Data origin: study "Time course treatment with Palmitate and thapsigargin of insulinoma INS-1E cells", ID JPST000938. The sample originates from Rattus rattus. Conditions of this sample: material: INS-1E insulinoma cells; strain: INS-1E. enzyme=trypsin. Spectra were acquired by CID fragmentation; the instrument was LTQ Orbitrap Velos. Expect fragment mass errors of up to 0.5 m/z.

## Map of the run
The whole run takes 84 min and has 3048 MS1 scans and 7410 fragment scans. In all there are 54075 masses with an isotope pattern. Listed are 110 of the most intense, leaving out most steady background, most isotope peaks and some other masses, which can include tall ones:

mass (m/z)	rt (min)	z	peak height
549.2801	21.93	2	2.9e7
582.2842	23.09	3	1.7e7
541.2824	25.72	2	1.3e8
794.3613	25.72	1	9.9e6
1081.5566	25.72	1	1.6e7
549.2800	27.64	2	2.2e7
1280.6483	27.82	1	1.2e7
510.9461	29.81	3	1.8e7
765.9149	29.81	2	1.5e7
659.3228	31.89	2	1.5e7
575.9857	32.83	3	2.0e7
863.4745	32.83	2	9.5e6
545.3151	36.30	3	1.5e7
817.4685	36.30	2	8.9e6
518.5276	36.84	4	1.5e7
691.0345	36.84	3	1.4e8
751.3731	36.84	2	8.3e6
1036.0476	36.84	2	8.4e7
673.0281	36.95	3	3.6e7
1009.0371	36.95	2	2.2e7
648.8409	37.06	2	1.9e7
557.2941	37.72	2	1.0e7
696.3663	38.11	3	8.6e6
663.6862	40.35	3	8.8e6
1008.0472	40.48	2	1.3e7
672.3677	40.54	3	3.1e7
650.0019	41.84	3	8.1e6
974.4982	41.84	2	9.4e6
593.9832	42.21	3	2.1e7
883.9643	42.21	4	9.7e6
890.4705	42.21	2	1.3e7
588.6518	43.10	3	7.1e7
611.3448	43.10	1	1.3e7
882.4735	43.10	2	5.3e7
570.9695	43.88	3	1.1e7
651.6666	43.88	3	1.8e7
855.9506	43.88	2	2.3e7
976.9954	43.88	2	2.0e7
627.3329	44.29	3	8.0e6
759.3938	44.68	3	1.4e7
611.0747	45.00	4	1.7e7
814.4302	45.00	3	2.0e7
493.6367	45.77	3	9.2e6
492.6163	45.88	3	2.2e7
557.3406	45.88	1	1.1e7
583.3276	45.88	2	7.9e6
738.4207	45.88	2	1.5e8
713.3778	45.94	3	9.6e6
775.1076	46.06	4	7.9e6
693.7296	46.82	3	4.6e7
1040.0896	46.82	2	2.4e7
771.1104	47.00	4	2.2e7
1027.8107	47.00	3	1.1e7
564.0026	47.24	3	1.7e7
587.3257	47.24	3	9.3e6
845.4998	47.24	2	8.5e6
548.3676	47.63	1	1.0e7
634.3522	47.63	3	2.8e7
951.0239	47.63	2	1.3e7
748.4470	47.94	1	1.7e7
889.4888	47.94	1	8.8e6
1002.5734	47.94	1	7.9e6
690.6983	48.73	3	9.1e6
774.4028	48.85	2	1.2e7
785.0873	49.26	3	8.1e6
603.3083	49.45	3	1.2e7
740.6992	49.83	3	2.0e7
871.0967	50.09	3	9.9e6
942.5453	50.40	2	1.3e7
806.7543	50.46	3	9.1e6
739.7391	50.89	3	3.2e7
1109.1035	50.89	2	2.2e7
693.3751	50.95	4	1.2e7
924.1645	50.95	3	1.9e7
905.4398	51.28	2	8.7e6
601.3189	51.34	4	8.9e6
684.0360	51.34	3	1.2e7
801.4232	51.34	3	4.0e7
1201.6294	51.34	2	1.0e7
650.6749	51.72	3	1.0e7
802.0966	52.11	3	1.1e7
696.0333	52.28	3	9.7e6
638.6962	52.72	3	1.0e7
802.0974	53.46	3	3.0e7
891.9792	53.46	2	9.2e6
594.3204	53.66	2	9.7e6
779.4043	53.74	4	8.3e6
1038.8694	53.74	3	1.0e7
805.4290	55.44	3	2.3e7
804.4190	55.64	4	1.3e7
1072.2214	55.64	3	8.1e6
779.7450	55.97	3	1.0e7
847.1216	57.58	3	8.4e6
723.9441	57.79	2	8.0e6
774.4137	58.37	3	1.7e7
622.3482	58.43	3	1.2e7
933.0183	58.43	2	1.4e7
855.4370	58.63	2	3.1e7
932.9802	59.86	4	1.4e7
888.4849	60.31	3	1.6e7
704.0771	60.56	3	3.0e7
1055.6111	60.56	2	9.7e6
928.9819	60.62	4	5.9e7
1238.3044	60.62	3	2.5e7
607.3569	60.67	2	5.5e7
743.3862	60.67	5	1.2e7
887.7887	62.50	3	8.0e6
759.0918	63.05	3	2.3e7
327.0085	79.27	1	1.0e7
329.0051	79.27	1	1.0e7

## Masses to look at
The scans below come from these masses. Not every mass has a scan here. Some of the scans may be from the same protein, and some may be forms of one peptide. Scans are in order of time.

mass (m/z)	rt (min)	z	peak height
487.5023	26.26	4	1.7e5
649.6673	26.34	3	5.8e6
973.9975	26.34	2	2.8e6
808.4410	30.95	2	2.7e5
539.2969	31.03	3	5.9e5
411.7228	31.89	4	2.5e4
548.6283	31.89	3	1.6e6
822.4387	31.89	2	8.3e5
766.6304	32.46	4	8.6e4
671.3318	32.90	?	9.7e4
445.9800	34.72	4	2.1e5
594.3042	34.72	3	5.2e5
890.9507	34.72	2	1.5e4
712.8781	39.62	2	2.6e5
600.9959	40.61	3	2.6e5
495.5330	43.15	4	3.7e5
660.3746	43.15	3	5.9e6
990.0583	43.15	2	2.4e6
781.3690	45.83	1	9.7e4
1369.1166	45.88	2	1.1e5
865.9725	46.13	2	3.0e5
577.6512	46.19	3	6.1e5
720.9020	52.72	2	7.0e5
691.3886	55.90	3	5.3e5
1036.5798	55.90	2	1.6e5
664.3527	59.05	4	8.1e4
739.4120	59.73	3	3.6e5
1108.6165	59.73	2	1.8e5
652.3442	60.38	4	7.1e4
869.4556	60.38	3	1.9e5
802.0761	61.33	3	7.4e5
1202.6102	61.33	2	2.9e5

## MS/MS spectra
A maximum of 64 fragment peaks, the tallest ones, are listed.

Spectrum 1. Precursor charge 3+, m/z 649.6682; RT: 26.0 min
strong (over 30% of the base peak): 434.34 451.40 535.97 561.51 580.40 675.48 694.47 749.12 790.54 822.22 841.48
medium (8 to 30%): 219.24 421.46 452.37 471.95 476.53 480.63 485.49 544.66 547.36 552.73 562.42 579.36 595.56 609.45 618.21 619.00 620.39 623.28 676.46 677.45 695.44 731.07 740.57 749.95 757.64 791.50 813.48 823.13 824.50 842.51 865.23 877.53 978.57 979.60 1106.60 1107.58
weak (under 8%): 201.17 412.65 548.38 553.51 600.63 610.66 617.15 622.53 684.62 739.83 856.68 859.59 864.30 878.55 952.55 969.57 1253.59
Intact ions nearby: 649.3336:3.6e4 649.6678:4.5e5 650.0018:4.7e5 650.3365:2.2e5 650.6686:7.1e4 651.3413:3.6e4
Peptide: (itraq8)-ELQDSTQM(ox)NEK(itraq8) (confidence 99%)
Ions assigned:
y4^2+ 421.46
b1 434.34
y1 451.40
y1 isotope 452.37
y5-H2O^2+ 476.53
y5^2+ 485.49
y6^2+ 535.97
b2 547.36
b2 isotope 548.38
y7^2+ 579.36
y2 580.40
b3 675.48
b9^2+ 684.62
y3 694.47
y3 isotope 695.44
b10-H2O^2+ 739.83
b10^2+ 749.12
y10^2+ 757.64
b4 790.54
b4 isotope 791.50
y4-NH3 824.50
y4 841.48
y4 isotope 842.51
b5-H2O 859.59
b5 877.53
b5 isotope 878.55
y5-NH3 952.55
y5 969.57
b6 978.57
b6 isotope 979.60
b7 1106.60
b7 isotope 1107.58
b8 1253.59

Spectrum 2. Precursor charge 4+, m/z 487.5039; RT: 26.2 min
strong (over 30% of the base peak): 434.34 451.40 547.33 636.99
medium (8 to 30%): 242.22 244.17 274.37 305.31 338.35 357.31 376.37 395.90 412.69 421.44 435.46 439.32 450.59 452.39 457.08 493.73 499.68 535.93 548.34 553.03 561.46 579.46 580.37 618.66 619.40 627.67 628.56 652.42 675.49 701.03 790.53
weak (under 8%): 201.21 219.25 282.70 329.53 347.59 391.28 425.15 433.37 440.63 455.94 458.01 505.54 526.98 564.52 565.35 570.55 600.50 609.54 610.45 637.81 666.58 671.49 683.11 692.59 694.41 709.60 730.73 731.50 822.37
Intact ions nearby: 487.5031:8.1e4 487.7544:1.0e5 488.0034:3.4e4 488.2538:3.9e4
The same neutral mass as scan 1, at another charge and at about the same time. Recurring here: scan 1's b2, b3, b4, y1, y3, y4^2+, y6^2+ and y7^2+.
Peptide: (itraq8)-ELQDSTQM(ox)NEK(itraq8) (confidence 99%)
Ions assigned:
y4^2+ 421.44
y1-H2O 433.37
b1 434.34
b1 isotope 435.46
b5^2+ 439.32
y1 451.40
y1 isotope 452.39
y6^2+ 535.93
b2 547.33
b2 isotope 548.34
y7^2+ 579.46
b8^2+ 627.67
y8^2+ 636.99
b3 675.49
y3 694.41
y9^2+ 701.03
b4 790.53

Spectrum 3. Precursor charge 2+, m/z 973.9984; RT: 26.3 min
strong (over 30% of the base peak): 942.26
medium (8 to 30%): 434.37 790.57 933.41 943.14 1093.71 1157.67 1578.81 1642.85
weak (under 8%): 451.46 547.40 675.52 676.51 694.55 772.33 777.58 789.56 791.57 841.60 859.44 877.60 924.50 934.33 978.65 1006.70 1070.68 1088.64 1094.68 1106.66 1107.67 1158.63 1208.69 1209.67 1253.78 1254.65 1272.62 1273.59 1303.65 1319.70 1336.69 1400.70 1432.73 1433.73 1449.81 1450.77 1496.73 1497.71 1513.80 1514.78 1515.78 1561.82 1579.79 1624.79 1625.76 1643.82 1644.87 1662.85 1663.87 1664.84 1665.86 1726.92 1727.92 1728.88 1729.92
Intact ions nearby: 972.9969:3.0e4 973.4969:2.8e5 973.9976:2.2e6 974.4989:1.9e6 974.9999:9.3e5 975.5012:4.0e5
The same neutral mass as scan 1, at another charge and at about the same time. The peaks in common include that scan's b1, b2, b3, b4, b5, b7, y1 and y3.
Peptide: (itraq8)-ELQDSTQM(ox)NEK(itraq8) (confidence 99%)
Ions assigned:
b1 434.37
y1 451.46
b2 547.40
b3 675.52
y3 694.55
b4 790.57
b4 isotope 791.57
b5 877.60
b7-H2O 1088.64
b7 1106.66
b7 isotope 1107.67
y7 1157.67
y7 isotope 1158.63
y8-H2O 1254.65
y8 1272.62
y8 isotope 1273.59
b10 1496.73
b10 isotope 1497.71
y10 1513.80
y10 isotope 1514.78

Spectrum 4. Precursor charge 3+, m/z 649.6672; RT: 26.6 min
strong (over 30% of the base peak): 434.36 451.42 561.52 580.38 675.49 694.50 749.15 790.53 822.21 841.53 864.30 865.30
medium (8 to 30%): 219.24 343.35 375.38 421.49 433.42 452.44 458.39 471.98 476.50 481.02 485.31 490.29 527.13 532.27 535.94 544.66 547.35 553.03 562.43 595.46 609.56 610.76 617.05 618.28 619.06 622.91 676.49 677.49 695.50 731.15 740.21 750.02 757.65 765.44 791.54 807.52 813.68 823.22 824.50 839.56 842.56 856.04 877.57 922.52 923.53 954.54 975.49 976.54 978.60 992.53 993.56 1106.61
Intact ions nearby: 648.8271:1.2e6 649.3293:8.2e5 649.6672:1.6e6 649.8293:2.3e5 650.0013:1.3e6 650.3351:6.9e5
Same neutral mass as scan 3, in a different charge state and at about the same time. The peaks in common include that scan's b1, b2, b3, b4, b5, b7, y1 and y3.
Peptide: (itraq8)-ELQDSTQM(ox)NEK(itraq8) (confidence 99%)
Ions assigned:
y4^2+ 421.49
y1-H2O 433.42
b1 434.36
y1 451.42
y1 isotope 452.44
b6-H2O^2+ 481.02
y5^2+ 485.31
y6^2+ 535.94
b2 547.35
y2 580.38
b3 675.49
y3 694.50
y3 isotope 695.50
b10^2+ 749.15
y10^2+ 757.65
b4 790.53
b4 isotope 791.54
y4-NH3 824.50
y4 841.53
y4 isotope 842.56
b5 877.57
b6 978.60
b7 1106.61

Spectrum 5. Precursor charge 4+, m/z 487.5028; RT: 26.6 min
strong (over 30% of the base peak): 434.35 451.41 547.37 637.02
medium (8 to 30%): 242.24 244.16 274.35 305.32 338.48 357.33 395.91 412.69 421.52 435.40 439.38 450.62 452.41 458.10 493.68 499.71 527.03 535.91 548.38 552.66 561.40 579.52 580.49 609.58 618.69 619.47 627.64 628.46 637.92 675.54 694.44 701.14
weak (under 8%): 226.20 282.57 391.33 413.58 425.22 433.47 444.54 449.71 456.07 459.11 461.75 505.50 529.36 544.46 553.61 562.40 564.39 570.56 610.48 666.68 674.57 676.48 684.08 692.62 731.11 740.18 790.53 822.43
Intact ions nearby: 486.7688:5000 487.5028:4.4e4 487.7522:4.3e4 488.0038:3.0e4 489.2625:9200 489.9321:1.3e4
The same neutral mass as scan 3, in a different charge state and at about the same time. Shared peaks include scan 3's b1, b2, b3, b4, y1 and y3.
Peptide: (itraq8)-ELQDSTQM(ox)NEK(itraq8) (confidence 99%)
Ions assigned:
y4^2+ 421.52
y1-H2O 433.47
b1 434.35
b1 isotope 435.40
b5^2+ 439.38
y1 451.41
y1 isotope 452.41
b2-H2O 529.36
y6^2+ 535.91
b2 547.37
b2 isotope 548.38
y7^2+ 579.52
b8^2+ 627.64
y8^2+ 637.02
b3 675.54
y3 694.44
y9^2+ 701.14
b4 790.53

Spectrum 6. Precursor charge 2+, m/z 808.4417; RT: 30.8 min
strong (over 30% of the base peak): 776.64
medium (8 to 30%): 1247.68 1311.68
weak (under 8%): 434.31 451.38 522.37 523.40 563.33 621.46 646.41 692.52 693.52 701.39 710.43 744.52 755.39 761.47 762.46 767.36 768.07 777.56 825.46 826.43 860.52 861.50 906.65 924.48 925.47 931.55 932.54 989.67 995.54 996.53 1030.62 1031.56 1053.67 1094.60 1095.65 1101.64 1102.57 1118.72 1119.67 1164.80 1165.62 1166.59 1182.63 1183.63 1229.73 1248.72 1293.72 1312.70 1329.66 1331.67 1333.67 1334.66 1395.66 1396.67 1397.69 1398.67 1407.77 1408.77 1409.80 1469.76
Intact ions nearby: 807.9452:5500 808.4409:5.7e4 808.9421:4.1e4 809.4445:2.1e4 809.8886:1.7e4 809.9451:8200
Peptide: (itraq8)-EEM(ox)DVAVAK(itraq8) (confidence 99%)
Ions assigned:
y1 451.38
y2 522.37
y2 isotope 523.40
b2 563.33
y3 621.46
y4 692.52
y4 isotope 693.52
b4 825.46
b4 isotope 826.43
y6 906.65
b5 924.48
b5 isotope 925.47
b6 995.54
b6 isotope 996.53
b7 1094.60
b7 isotope 1095.65
y8 1182.63
y8 isotope 1183.63

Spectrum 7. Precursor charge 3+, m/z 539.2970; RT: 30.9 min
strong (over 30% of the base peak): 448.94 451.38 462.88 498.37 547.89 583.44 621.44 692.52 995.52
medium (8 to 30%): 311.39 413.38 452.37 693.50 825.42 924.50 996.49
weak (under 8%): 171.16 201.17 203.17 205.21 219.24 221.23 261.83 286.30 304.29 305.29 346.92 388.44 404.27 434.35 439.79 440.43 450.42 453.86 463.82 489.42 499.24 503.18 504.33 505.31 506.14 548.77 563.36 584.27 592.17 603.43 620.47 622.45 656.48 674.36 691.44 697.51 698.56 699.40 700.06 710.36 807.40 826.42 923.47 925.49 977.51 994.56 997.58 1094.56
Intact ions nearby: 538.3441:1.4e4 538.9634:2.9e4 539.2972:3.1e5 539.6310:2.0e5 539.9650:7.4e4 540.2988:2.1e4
The same neutral mass as scan 6, in a different charge state and at about the same time. Shared peaks include scan 6's b2, b4, b5, b6, b7, y1, y3 and y4.
Peptide: (itraq8)-EEM(ox)DVAVAK(itraq8) (confidence 99%)
Ions assigned:
y2^2+ 261.83
y3^2+ 311.39
y4^2+ 346.92
b4^2+ 413.38
y1 451.38
y1 isotope 452.37
b5^2+ 462.88
b6-H2O^2+ 489.42
b6^2+ 498.37
b7^2+ 547.89
b2 563.36
b8^2+ 583.44
y3-H2O 603.43
y3 621.44
y3 isotope 622.45
y4 692.52
y4 isotope 693.50
b3 710.36
b4-H2O 807.40
b4 825.42
b4 isotope 826.42
b5 924.50
b5 isotope 925.49
b6 995.52
b6 isotope 996.49
b7 1094.56

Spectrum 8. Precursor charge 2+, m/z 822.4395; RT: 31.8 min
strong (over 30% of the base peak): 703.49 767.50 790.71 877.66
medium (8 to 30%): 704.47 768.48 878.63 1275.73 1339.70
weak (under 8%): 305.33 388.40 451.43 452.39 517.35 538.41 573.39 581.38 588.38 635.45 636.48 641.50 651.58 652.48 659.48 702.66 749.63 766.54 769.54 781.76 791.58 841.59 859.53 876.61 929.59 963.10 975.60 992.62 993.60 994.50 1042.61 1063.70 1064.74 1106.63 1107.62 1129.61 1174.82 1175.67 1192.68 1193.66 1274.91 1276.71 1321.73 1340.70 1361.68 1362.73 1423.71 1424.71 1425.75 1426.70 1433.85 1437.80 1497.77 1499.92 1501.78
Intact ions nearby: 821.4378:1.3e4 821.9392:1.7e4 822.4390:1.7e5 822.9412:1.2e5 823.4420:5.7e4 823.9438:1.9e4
Peptide: (itraq8)-M(ox)EADPELSK(itraq8) (confidence 99%)
Ions assigned:
y1 451.43
b1 452.39
y2 538.41
b2 581.38
y3 651.58
b3 652.48
b4 767.50
b4 isotope 768.48
y5 877.66
y5 isotope 878.63
y6 992.62
b6 993.60
b6 isotope 994.50
y7 1063.70
y7 isotope 1064.74
b7 1106.63
b7 isotope 1107.62
y8 1192.68
b8 1193.66

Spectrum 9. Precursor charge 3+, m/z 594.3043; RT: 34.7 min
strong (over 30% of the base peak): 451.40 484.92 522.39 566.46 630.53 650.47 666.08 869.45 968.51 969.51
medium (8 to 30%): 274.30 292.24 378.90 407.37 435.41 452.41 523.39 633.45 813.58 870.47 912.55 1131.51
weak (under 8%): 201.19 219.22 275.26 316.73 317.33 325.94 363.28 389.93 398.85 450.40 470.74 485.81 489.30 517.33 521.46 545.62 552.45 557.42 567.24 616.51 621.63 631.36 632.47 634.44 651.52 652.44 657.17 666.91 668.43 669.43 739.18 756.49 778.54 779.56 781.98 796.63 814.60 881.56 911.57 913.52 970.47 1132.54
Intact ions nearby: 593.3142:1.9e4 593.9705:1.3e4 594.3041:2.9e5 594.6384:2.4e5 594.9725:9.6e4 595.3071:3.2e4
Peptide: (itraq8)-QNYEEM(diox)QAK(itraq8) (confidence 90%)
Ions assigned:
b2^2+ 274.30
y4^2+ 407.37
y1 451.40
y1 isotope 452.41
b5^2+ 484.92
y2 522.39
y2 isotope 523.39
b6^2+ 566.46
b7^2+ 630.53
y3-NH3 633.45
y3-NH3 isotope 634.44
y3 650.47
y3 isotope 651.52
b8^2+ 666.08
y4 813.58
y4 isotope 814.60
b5 968.51
b5 isotope 969.51
b6 1131.51
b6 isotope 1132.54

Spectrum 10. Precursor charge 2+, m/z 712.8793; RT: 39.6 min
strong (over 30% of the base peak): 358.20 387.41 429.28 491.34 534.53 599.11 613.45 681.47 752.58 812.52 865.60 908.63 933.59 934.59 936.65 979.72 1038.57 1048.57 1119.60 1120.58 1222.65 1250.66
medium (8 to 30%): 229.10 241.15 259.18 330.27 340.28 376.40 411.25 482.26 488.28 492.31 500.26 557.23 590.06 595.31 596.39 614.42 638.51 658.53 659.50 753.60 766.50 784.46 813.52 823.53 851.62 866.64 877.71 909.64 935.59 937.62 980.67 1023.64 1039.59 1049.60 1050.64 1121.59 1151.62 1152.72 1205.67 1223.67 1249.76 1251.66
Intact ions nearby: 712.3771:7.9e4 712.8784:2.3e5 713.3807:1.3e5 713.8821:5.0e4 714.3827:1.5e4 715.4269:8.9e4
Peptide: (ac)-GEEAAGVRPELVR (confidence 99%)
Ions assigned:
b2 229.10
a3 330.27
b3-H2O 340.28
b3 358.20
y3 387.41
b4-H2O 411.25
b4 429.28
b5-H2O 482.26
b5 500.26
y10^2+ 534.53
b6 557.23
y5-NH3 596.39
y11^2+ 599.11
y5 613.45
y5 isotope 614.42
a8 784.46
b8 812.52
b8 isotope 813.52
y7-NH3 851.62
b10 1038.57
b10 isotope 1039.59
y10-NH3 1050.64
b11 1151.62
b11 isotope 1152.72
b12 1250.66
b12 isotope 1251.66

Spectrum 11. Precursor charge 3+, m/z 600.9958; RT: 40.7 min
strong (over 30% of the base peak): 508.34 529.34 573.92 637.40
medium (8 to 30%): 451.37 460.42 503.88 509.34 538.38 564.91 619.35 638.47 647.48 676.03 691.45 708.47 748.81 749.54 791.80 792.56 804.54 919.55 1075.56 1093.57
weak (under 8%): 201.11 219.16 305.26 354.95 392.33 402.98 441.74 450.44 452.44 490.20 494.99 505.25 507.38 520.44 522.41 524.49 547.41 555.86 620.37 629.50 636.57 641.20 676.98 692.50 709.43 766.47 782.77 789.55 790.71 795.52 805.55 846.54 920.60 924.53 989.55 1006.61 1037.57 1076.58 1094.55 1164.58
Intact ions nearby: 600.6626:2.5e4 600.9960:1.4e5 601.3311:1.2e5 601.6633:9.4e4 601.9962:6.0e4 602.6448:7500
Peptide: (itraq8)-SLGELDSSAEGK(itraq8) (confidence 99%)
Ions assigned:
b1 392.33
y6^2+ 441.74
y1 451.37
y1 isotope 452.44
b6^2+ 460.42
b7^2+ 503.88
b2 505.25
y2 508.34
y2 isotope 509.34
b8-H2O^2+ 538.38
y8^2+ 555.86
b9-H2O^2+ 573.92
y3-H2O 619.35
y3 637.40
y3 isotope 638.47
b10^2+ 647.48
b11^2+ 676.03
b4 691.45
b4 isotope 692.50
y4 708.47
y4 isotope 709.43
y5 795.52
b5 804.54
b5 isotope 805.55
b6 919.55
b6 isotope 920.60
b7 1006.61
b8-H2O 1075.56
b8-H2O isotope 1076.58
b8 1093.57
b8 isotope 1094.55
b9 1164.58

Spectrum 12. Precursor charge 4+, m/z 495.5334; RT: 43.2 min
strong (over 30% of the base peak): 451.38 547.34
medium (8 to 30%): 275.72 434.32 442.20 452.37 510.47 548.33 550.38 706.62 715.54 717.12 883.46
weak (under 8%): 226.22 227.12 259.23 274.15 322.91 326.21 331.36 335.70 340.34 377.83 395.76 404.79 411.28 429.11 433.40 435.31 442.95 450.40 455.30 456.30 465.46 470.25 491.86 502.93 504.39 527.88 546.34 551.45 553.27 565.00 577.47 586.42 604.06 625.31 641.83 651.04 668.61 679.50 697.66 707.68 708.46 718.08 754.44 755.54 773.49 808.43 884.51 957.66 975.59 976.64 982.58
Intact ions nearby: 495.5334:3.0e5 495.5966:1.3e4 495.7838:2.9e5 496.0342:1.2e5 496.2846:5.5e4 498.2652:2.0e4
Peptide: (itraq8)-EIPETTPVEEVK(itraq8) (confidence 99%)
Ions assigned:
y2^2+ 275.72
y1-H2O 433.40
b1 434.32
b1 isotope 435.31
y1 451.38
y1 isotope 452.37
y6^2+ 502.93
b2 547.34
b2 isotope 548.33
y2 550.38
y2 isotope 551.45
b8^2+ 586.42
y8^2+ 604.06
y9^2+ 668.61
y3 679.50
b10-H2O^2+ 706.62
b10^2+ 715.54
y10^2+ 717.12
y4 808.43
b6 975.59
b6 isotope 976.64

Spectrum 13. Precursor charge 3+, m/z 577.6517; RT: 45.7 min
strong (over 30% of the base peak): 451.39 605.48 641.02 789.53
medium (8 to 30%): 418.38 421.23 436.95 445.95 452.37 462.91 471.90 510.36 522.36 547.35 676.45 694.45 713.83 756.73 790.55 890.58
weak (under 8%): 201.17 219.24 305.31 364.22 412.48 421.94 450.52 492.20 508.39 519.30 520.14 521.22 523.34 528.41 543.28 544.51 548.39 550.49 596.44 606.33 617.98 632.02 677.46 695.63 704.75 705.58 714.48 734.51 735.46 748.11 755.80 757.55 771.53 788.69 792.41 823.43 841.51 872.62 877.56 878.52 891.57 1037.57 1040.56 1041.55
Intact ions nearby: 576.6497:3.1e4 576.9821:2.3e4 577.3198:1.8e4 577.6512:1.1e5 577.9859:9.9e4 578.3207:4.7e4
Peptide: (itraq8)-LEEITM(ox)DGAK(itraq8) (confidence 99%)
Ions assigned:
b1 418.38
y5^2+ 421.23
b5-H2O^2+ 436.95
b5^2+ 445.95
y1 451.39
y1 isotope 452.37
y6-H2O^2+ 462.91
y6^2+ 471.90
b6-H2O^2+ 510.36
y2 522.36
y2 isotope 523.34
y7^2+ 528.41
b2 547.35
b2 isotope 548.39
b8^2+ 605.48
b9^2+ 641.02
b3 676.45
y4 694.45
y4 isotope 695.63
b4-H2O 771.53
b4 789.53
b4 isotope 790.55
y5 841.51
b5 890.58
b5 isotope 891.57
b6 1037.57

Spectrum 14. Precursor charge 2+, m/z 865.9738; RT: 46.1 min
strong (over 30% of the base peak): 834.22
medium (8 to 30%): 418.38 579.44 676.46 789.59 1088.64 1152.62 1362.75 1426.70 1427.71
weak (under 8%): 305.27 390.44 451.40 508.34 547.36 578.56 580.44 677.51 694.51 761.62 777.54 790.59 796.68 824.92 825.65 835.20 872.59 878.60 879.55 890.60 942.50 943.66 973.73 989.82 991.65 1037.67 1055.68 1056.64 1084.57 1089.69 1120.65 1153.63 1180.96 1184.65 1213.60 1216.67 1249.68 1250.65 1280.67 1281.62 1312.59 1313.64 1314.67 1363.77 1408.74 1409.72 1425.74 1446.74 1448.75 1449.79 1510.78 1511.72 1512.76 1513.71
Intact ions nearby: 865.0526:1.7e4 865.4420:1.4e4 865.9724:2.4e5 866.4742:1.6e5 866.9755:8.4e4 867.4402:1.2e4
The same neutral mass as scan 13, at another charge and at about the same time. Shared peaks include scan 13's b1, b2, b3, b4, b5, y1 and y4.
Peptide: (itraq8)-LEEITM(ox)DGAK(itraq8) (confidence 99%)
Ions assigned:
b1 418.38
y1 451.40
b2 547.36
y3 579.44
y3 isotope 580.44
b3 676.46
y4 694.51
b4 789.59
b4 isotope 790.59
b5-H2O 872.59
b5 890.60
y6 942.50
y6 isotope 943.66
y7 1055.68
y7 isotope 1056.64
b7 1152.62
b7 isotope 1153.63
y8 1184.65
b9 1280.67
b9 isotope 1281.62
y9 1313.64
y9 isotope 1314.67

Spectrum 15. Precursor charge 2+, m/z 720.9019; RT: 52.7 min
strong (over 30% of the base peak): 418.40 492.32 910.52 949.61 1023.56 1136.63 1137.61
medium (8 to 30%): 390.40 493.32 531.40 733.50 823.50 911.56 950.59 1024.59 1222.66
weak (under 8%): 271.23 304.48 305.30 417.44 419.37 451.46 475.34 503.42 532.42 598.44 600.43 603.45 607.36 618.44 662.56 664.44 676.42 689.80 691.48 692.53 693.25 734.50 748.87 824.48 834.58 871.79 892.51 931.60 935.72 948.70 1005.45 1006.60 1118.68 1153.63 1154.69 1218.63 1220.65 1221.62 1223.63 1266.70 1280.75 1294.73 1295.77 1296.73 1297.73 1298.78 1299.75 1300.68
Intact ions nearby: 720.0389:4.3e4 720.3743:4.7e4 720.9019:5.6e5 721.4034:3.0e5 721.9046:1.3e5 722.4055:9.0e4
Peptide: (itraq8)-LISDTDGFIR (confidence 99%)
Ions assigned:
y2-NH3 271.23
a1 390.40
b1 418.40
b1 isotope 419.37
y4-NH3 475.34
y4 492.32
y4 isotope 493.32
a2 503.42
b2 531.40
b2 isotope 532.42
b3-H2O 600.43
y5 607.36
b3 618.44
y6-NH3 691.48
b4 733.50
b4 isotope 734.50
y7 823.50
y7 isotope 824.48
b5 834.58
y8-H2O 892.51
y8 910.52
y8 isotope 911.56
b6-H2O 931.60
b6 949.61
b6 isotope 950.59
b7 1006.60
y9 1023.56
y9 isotope 1024.59
b8 1153.63
b8 isotope 1154.69
b9 1266.70

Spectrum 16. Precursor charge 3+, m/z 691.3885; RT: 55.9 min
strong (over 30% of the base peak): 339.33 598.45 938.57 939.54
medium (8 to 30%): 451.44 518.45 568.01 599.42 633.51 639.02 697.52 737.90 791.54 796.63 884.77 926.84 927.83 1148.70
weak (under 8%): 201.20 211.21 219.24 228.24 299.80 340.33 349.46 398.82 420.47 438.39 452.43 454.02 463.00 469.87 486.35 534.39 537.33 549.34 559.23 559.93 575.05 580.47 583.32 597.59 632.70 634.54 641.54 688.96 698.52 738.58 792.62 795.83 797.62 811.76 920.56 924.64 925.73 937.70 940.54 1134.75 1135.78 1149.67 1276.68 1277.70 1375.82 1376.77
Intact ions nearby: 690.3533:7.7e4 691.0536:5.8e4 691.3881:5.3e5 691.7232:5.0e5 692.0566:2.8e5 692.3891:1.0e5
Peptide: (itraq8)-DEELFPLQVVM(ox)K(itraq8) (confidence 99%)
Ions assigned:
y2^2+ 299.80
y3^2+ 349.46
y4^2+ 398.82
b1 420.47
y1 451.44
y1 isotope 452.43
y5^2+ 463.00
b6^2+ 518.45
b2 549.34
y7^2+ 568.01
b7^2+ 575.05
y2-H2O 580.47
y2 598.45
y2 isotope 599.42
b8^2+ 639.02
y8^2+ 641.54
y3 697.52
y3 isotope 698.52
b10^2+ 737.90
b4 791.54
b4 isotope 792.62
y4 796.63
y4 isotope 797.62
b11^2+ 811.76
b5-H2O 920.56
y5 924.64
b5 938.57
b5 isotope 939.54
y7 1134.75
y7 isotope 1135.78
b7 1148.70
b7 isotope 1149.67
b8 1276.68
b8 isotope 1277.70
b9 1375.82
b9 isotope 1376.77

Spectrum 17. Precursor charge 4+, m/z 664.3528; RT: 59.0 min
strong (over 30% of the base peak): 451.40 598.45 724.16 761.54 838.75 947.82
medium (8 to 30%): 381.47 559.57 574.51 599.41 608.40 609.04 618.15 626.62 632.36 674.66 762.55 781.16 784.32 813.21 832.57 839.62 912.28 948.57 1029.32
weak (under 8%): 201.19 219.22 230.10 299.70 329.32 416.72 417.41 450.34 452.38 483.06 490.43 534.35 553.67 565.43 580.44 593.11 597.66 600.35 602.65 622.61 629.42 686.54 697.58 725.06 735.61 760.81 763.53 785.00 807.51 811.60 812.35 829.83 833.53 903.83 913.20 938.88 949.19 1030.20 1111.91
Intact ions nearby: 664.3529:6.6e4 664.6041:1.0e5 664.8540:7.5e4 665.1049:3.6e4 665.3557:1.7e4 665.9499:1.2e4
Peptide: (itraq8)-RLEDLSESIVNDFAYM(ox)K(itraq8) (confidence 99%)
Ions assigned:
y3^2+ 381.47
y1 451.40
y1 isotope 452.38
y5^2+ 490.43
b2 574.51
y2-H2O 580.44
y2 598.45
y2 isotope 599.41
b8-H2O^2+ 609.04
b8^2+ 618.15
b9^2+ 674.66
b3-NH3 686.54
b10^2+ 724.16
y3 761.54
y3 isotope 762.55
b11^2+ 781.16
y4 832.57
y4 isotope 833.53
b12^2+ 838.75
b13^2+ 912.28
b14^2+ 947.82
b15^2+ 1029.32

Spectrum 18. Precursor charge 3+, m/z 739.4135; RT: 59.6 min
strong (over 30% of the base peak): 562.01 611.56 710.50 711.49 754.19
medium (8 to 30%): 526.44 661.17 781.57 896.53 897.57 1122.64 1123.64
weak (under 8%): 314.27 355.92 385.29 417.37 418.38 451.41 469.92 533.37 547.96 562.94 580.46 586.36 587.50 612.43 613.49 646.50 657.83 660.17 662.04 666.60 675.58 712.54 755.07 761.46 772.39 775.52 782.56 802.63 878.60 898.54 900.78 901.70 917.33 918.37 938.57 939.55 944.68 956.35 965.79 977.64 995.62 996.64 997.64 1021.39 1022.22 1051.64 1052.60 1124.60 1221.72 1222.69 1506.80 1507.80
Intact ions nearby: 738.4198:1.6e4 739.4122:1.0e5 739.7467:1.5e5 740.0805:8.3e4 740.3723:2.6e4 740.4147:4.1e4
Peptide: (itraq8)-NINEYLAVVDAPPVELR (confidence 99%)
Ions assigned:
y6^2+ 355.92
b6^2+ 526.44
b7^2+ 562.01
b8^2+ 611.56
b3 646.50
b9^2+ 661.17
y6 710.50
y6 isotope 711.49
b11^2+ 754.19
b4 775.52
y7 781.57
y7 isotope 782.56
y8 896.53
y8 isotope 897.57
b14^2+ 900.78
b5 938.57
b5 isotope 939.55
y9-H2O 977.64
y9 995.62
y9 isotope 996.64
b6 1051.64
b6 isotope 1052.60
b7 1122.64
b7 isotope 1123.64
b8 1221.72
b8 isotope 1222.69
b11 1506.80
b11 isotope 1507.80

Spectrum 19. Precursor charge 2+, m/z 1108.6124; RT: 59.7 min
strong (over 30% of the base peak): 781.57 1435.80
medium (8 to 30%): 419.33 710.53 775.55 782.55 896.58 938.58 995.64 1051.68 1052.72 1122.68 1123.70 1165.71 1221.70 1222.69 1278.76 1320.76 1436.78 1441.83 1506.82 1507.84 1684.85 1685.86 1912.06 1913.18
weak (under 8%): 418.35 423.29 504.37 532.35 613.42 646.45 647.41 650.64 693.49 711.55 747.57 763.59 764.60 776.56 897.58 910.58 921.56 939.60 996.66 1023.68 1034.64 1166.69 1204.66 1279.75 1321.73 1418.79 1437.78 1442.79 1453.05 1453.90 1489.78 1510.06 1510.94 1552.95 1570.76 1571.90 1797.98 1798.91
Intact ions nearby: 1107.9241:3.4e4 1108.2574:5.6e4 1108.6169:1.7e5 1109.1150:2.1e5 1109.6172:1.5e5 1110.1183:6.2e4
The same neutral mass as scan 18, at another charge and at about the same time. Recurring here: that scan's b6, b7, b8, b11, y6, y7, y8 and y9.
Peptide: (itraq8)-NINEYLAVVDAPPVELR (confidence 99%)
Ions assigned:
b1 419.33
a2 504.37
b2 532.35
y5 613.42
b3 646.45
b3 isotope 647.41
y6-NH3 693.49
y6 710.53
y6 isotope 711.55
a4 747.57
y7-H2O 763.59
b4 775.55
b4 isotope 776.56
y7 781.57
y7 isotope 782.55
y8 896.58
y8 isotope 897.58
a5 910.58
b5-NH3 921.56
b5 938.58
b5 isotope 939.60
y9 995.64
y9 isotope 996.66
a6 1023.68
b6-NH3 1034.64
b6 1051.68
b6 isotope 1052.72
b7 1122.68
b7 isotope 1123.70
y11 1165.71
y11 isotope 1166.69
b8-NH3 1204.66
b8 1221.70
b8 isotope 1222.69
y12 1278.76
y12 isotope 1279.75
b9 1320.76
b9 isotope 1321.73
b10-NH3 1418.79
b10 1435.80
b10 isotope 1436.78
y13 1441.83
y13 isotope 1442.79
b11-NH3 1489.78
b11 1506.82
b11 isotope 1507.84
y14-H2O 1552.95
y15 1684.85
y15 isotope 1685.86
y16 1797.98
y16 isotope 1798.91
b15-NH3 1912.06
b15-NH3 isotope 1913.18

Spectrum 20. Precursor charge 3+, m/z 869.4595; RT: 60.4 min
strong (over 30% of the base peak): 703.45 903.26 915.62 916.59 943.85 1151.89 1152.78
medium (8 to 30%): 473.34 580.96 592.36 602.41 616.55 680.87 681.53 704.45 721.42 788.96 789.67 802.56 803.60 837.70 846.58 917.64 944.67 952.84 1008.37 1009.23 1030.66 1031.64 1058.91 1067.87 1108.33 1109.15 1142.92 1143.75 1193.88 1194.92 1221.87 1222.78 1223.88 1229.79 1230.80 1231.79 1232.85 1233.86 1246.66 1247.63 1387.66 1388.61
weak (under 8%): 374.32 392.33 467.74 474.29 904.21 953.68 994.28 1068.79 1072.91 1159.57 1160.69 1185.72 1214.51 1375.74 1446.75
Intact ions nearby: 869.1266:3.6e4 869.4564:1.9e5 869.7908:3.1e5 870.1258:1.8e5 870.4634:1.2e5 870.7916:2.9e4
Peptide: (itraq8)-SAEEGRLLAESEDLVTELQGR (confidence 99%)
Ions assigned:
b1 392.33
b6^2+ 467.74
y4 473.34
y4 isotope 474.29
b3 592.36
y5 602.41
b9^2+ 616.55
b10^2+ 680.87
y6 703.45
y6 isotope 704.45
b4 721.42
b12^2+ 788.96
y7 802.56
y7 isotope 803.60
b13^2+ 846.58
b14^2+ 903.26
y8 915.62
y8 isotope 916.59
y17^2+ 943.85
b15^2+ 952.84
b16-H2O^2+ 994.28
y18^2+ 1008.37
y9 1030.66
y9 isotope 1031.64
b17^2+ 1067.87
y19^2+ 1072.91
y20^2+ 1108.33
y10 1159.57
b8 1160.69
b9 1231.79
b9 isotope 1232.85
y11 1246.66
y11 isotope 1247.63
y12 1375.74
y13 1446.75

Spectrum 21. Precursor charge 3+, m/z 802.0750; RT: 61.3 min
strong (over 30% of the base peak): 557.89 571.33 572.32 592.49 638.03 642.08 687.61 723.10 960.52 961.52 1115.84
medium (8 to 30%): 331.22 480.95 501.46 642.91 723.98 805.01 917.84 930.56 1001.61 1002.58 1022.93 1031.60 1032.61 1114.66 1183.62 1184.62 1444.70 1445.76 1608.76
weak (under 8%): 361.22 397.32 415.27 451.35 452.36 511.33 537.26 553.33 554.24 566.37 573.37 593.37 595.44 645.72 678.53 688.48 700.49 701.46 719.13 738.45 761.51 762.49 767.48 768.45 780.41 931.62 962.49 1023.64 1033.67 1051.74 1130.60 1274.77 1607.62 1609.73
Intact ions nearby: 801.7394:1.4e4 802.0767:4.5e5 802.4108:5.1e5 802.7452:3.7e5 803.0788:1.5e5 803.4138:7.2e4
Peptide: (itraq8)-FSDIYALC(cam)VAYPEPLGER (confidence 99%)
Ions assigned:
y3 361.22
b1 452.36
y8^2+ 480.95
b6^2+ 501.46
a2 511.33
y5-H2O 553.33
y5-NH3 554.24
b7^2+ 557.89
y5 571.33
y5 isotope 572.32
b8^2+ 638.03
y11^2+ 645.72
b9-H2O^2+ 678.53
b9^2+ 687.61
y6 700.49
y6 isotope 701.46
b10^2+ 723.10
b4 767.48
b4 isotope 768.45
y7-NH3 780.41
b13^2+ 917.84
b5 930.56
b5 isotope 931.62
y8 960.52
y8 isotope 961.52
b6 1001.61
b6 isotope 1002.58
b15^2+ 1022.93
y9 1031.60
y9 isotope 1032.61
b7 1114.66
b17^2+ 1115.84
y10 1130.60
b8 1274.77
b10 1444.70
b10 isotope 1445.76

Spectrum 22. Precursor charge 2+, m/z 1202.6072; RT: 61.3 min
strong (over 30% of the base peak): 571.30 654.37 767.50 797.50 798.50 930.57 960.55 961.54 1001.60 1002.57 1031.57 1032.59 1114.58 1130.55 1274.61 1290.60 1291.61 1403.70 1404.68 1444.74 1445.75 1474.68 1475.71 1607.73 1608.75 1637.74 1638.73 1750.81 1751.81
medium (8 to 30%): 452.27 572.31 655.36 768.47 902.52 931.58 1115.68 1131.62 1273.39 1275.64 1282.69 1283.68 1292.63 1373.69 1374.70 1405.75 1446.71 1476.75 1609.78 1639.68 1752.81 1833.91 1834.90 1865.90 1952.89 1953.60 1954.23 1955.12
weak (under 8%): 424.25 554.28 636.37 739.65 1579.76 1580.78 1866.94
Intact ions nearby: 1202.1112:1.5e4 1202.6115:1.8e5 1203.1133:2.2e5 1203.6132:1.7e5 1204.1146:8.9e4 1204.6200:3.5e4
Same neutral mass as scan 21, at another charge and at about the same time. Recurring here: scan 21's b6, b7, b8, b10, y5, y8, y9 and y10.
Peptide: (itraq8)-FSDIYALC(cam)VAYPEPLGER (confidence 99%)
Ions assigned:
a1 424.25
b1 452.27
y5-NH3 554.28
y5 571.30
y5 isotope 572.31
b3-H2O 636.37
b3 654.37
b3 isotope 655.36
a4 739.65
b4 767.50
b4 isotope 768.47
y7 797.50
y7 isotope 798.50
a5 902.52
b5 930.57
b5 isotope 931.58
y8 960.55
y8 isotope 961.54
b6 1001.60
b6 isotope 1002.57
y9 1031.57
y9 isotope 1032.59
b7 1114.58
b7 isotope 1115.68
y10 1130.55
y10 isotope 1131.62
b8 1274.61
b8 isotope 1275.64
y11 1290.60
y11 isotope 1291.61
b9 1373.69
b9 isotope 1374.70
y12 1403.70
y12 isotope 1404.68
b10 1444.74
b10 isotope 1445.75
y13 1474.68
y13 isotope 1475.71
a11 1579.76
b11 1607.73
b11 isotope 1608.75
y14 1637.74
y14 isotope 1638.73
y15 1750.81
y15 isotope 1751.81
b13 1833.91
b13 isotope 1834.90
y16 1865.90
y16 isotope 1866.94
y17 1952.89

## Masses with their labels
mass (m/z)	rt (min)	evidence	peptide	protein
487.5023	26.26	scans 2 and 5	(itraq8)-ELQDSTQM(ox)NEK(itraq8)	Cul2
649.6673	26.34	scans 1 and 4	(itraq8)-ELQDSTQM(ox)NEK(itraq8)	Cul2
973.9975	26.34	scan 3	(itraq8)-ELQDSTQM(ox)NEK(itraq8)	Cul2
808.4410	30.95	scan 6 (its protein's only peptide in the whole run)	(itraq8)-EEM(ox)DVAVAK(itraq8)	Coasy (rests on one peptide)
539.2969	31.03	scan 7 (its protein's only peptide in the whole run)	(itraq8)-EEM(ox)DVAVAK(itraq8)	Coasy (rests on one peptide)
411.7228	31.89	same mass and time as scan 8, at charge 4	(itraq8)-M(ox)EADPELSK(itraq8)	Snrnp200
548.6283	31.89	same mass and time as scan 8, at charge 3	(itraq8)-M(ox)EADPELSK(itraq8)	Snrnp200
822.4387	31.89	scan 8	(itraq8)-M(ox)EADPELSK(itraq8)	Snrnp200
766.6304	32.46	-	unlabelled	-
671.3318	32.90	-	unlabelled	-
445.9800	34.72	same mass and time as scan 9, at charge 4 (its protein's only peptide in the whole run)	(itraq8)-QNYEEM(diox)QAK(itraq8)	Polr2m (rests on one peptide)
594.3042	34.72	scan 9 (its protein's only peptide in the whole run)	(itraq8)-QNYEEM(diox)QAK(itraq8)	Polr2m (rests on one peptide)
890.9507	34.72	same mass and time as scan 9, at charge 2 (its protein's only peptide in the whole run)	(itraq8)-QNYEEM(diox)QAK(itraq8)	Polr2m (rests on one peptide)
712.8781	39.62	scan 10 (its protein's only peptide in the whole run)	(ac)-GEEAAGVRPELVR	Nhlrc1 (rests on one peptide)
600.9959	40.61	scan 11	(itraq8)-SLGELDSSAEGK(itraq8)	Mtcl1
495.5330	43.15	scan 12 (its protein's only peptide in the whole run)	(itraq8)-EIPETTPVEEVK(itraq8)	Larp4 (rests on one peptide)
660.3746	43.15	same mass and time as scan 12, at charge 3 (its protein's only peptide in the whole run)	(itraq8)-EIPETTPVEEVK(itraq8)	Larp4 (rests on one peptide)
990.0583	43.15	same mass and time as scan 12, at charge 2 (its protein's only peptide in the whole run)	(itraq8)-EIPETTPVEEVK(itraq8)	Larp4 (rests on one peptide)
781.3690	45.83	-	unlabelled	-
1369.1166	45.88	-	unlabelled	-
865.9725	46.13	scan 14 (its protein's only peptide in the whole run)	(itraq8)-LEEITM(ox)DGAK(itraq8)	Nop56 (rests on one peptide)
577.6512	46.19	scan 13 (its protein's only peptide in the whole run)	(itraq8)-LEEITM(ox)DGAK(itraq8)	Nop56 (rests on one peptide)
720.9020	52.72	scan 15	(itraq8)-LISDTDGFIR	Mtcl1
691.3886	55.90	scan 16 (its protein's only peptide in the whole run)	(itraq8)-DEELFPLQVVM(ox)K(itraq8)	Washc4 (rests on one peptide)
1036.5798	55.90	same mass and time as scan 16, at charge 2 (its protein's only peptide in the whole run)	(itraq8)-DEELFPLQVVM(ox)K(itraq8)	Washc4 (rests on one peptide)
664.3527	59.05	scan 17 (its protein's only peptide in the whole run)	(itraq8)-RLEDLSESIVNDFAYM(ox)K(itraq8)	Tmed10 (rests on one peptide)
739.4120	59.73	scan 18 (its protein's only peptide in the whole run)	(itraq8)-NINEYLAVVDAPPVELR	Foxred1 (rests on one peptide)
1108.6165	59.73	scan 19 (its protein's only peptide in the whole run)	(itraq8)-NINEYLAVVDAPPVELR	Foxred1 (rests on one peptide)
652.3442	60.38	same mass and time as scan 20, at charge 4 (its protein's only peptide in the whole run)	(itraq8)-SAEEGRLLAESEDLVTELQGR	Sirt7 (rests on one peptide)
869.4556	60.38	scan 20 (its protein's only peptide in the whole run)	(itraq8)-SAEEGRLLAESEDLVTELQGR	Sirt7 (rests on one peptide)
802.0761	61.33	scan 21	(itraq8)-FSDIYALC(cam)VAYPEPLGER	Cul2
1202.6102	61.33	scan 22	(itraq8)-FSDIYALC(cam)VAYPEPLGER	Cul2

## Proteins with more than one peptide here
- Scans 1, 2, 3, 4, 5, 21 and 22: 2 peptides of Cullin 2 (Cul2, D4A0H4, Rattus norvegicus). These scans cover residues 39-56 and 598-608 of its 745 residues.
- Scans 11 and 15: 2 peptides of Microtubule crosslinking factor 1 (Mtcl1, A0A8I6AVZ7, Rattus norvegicus). These scans cover residues 823-832 and 1225-1236 of its 1983 residues.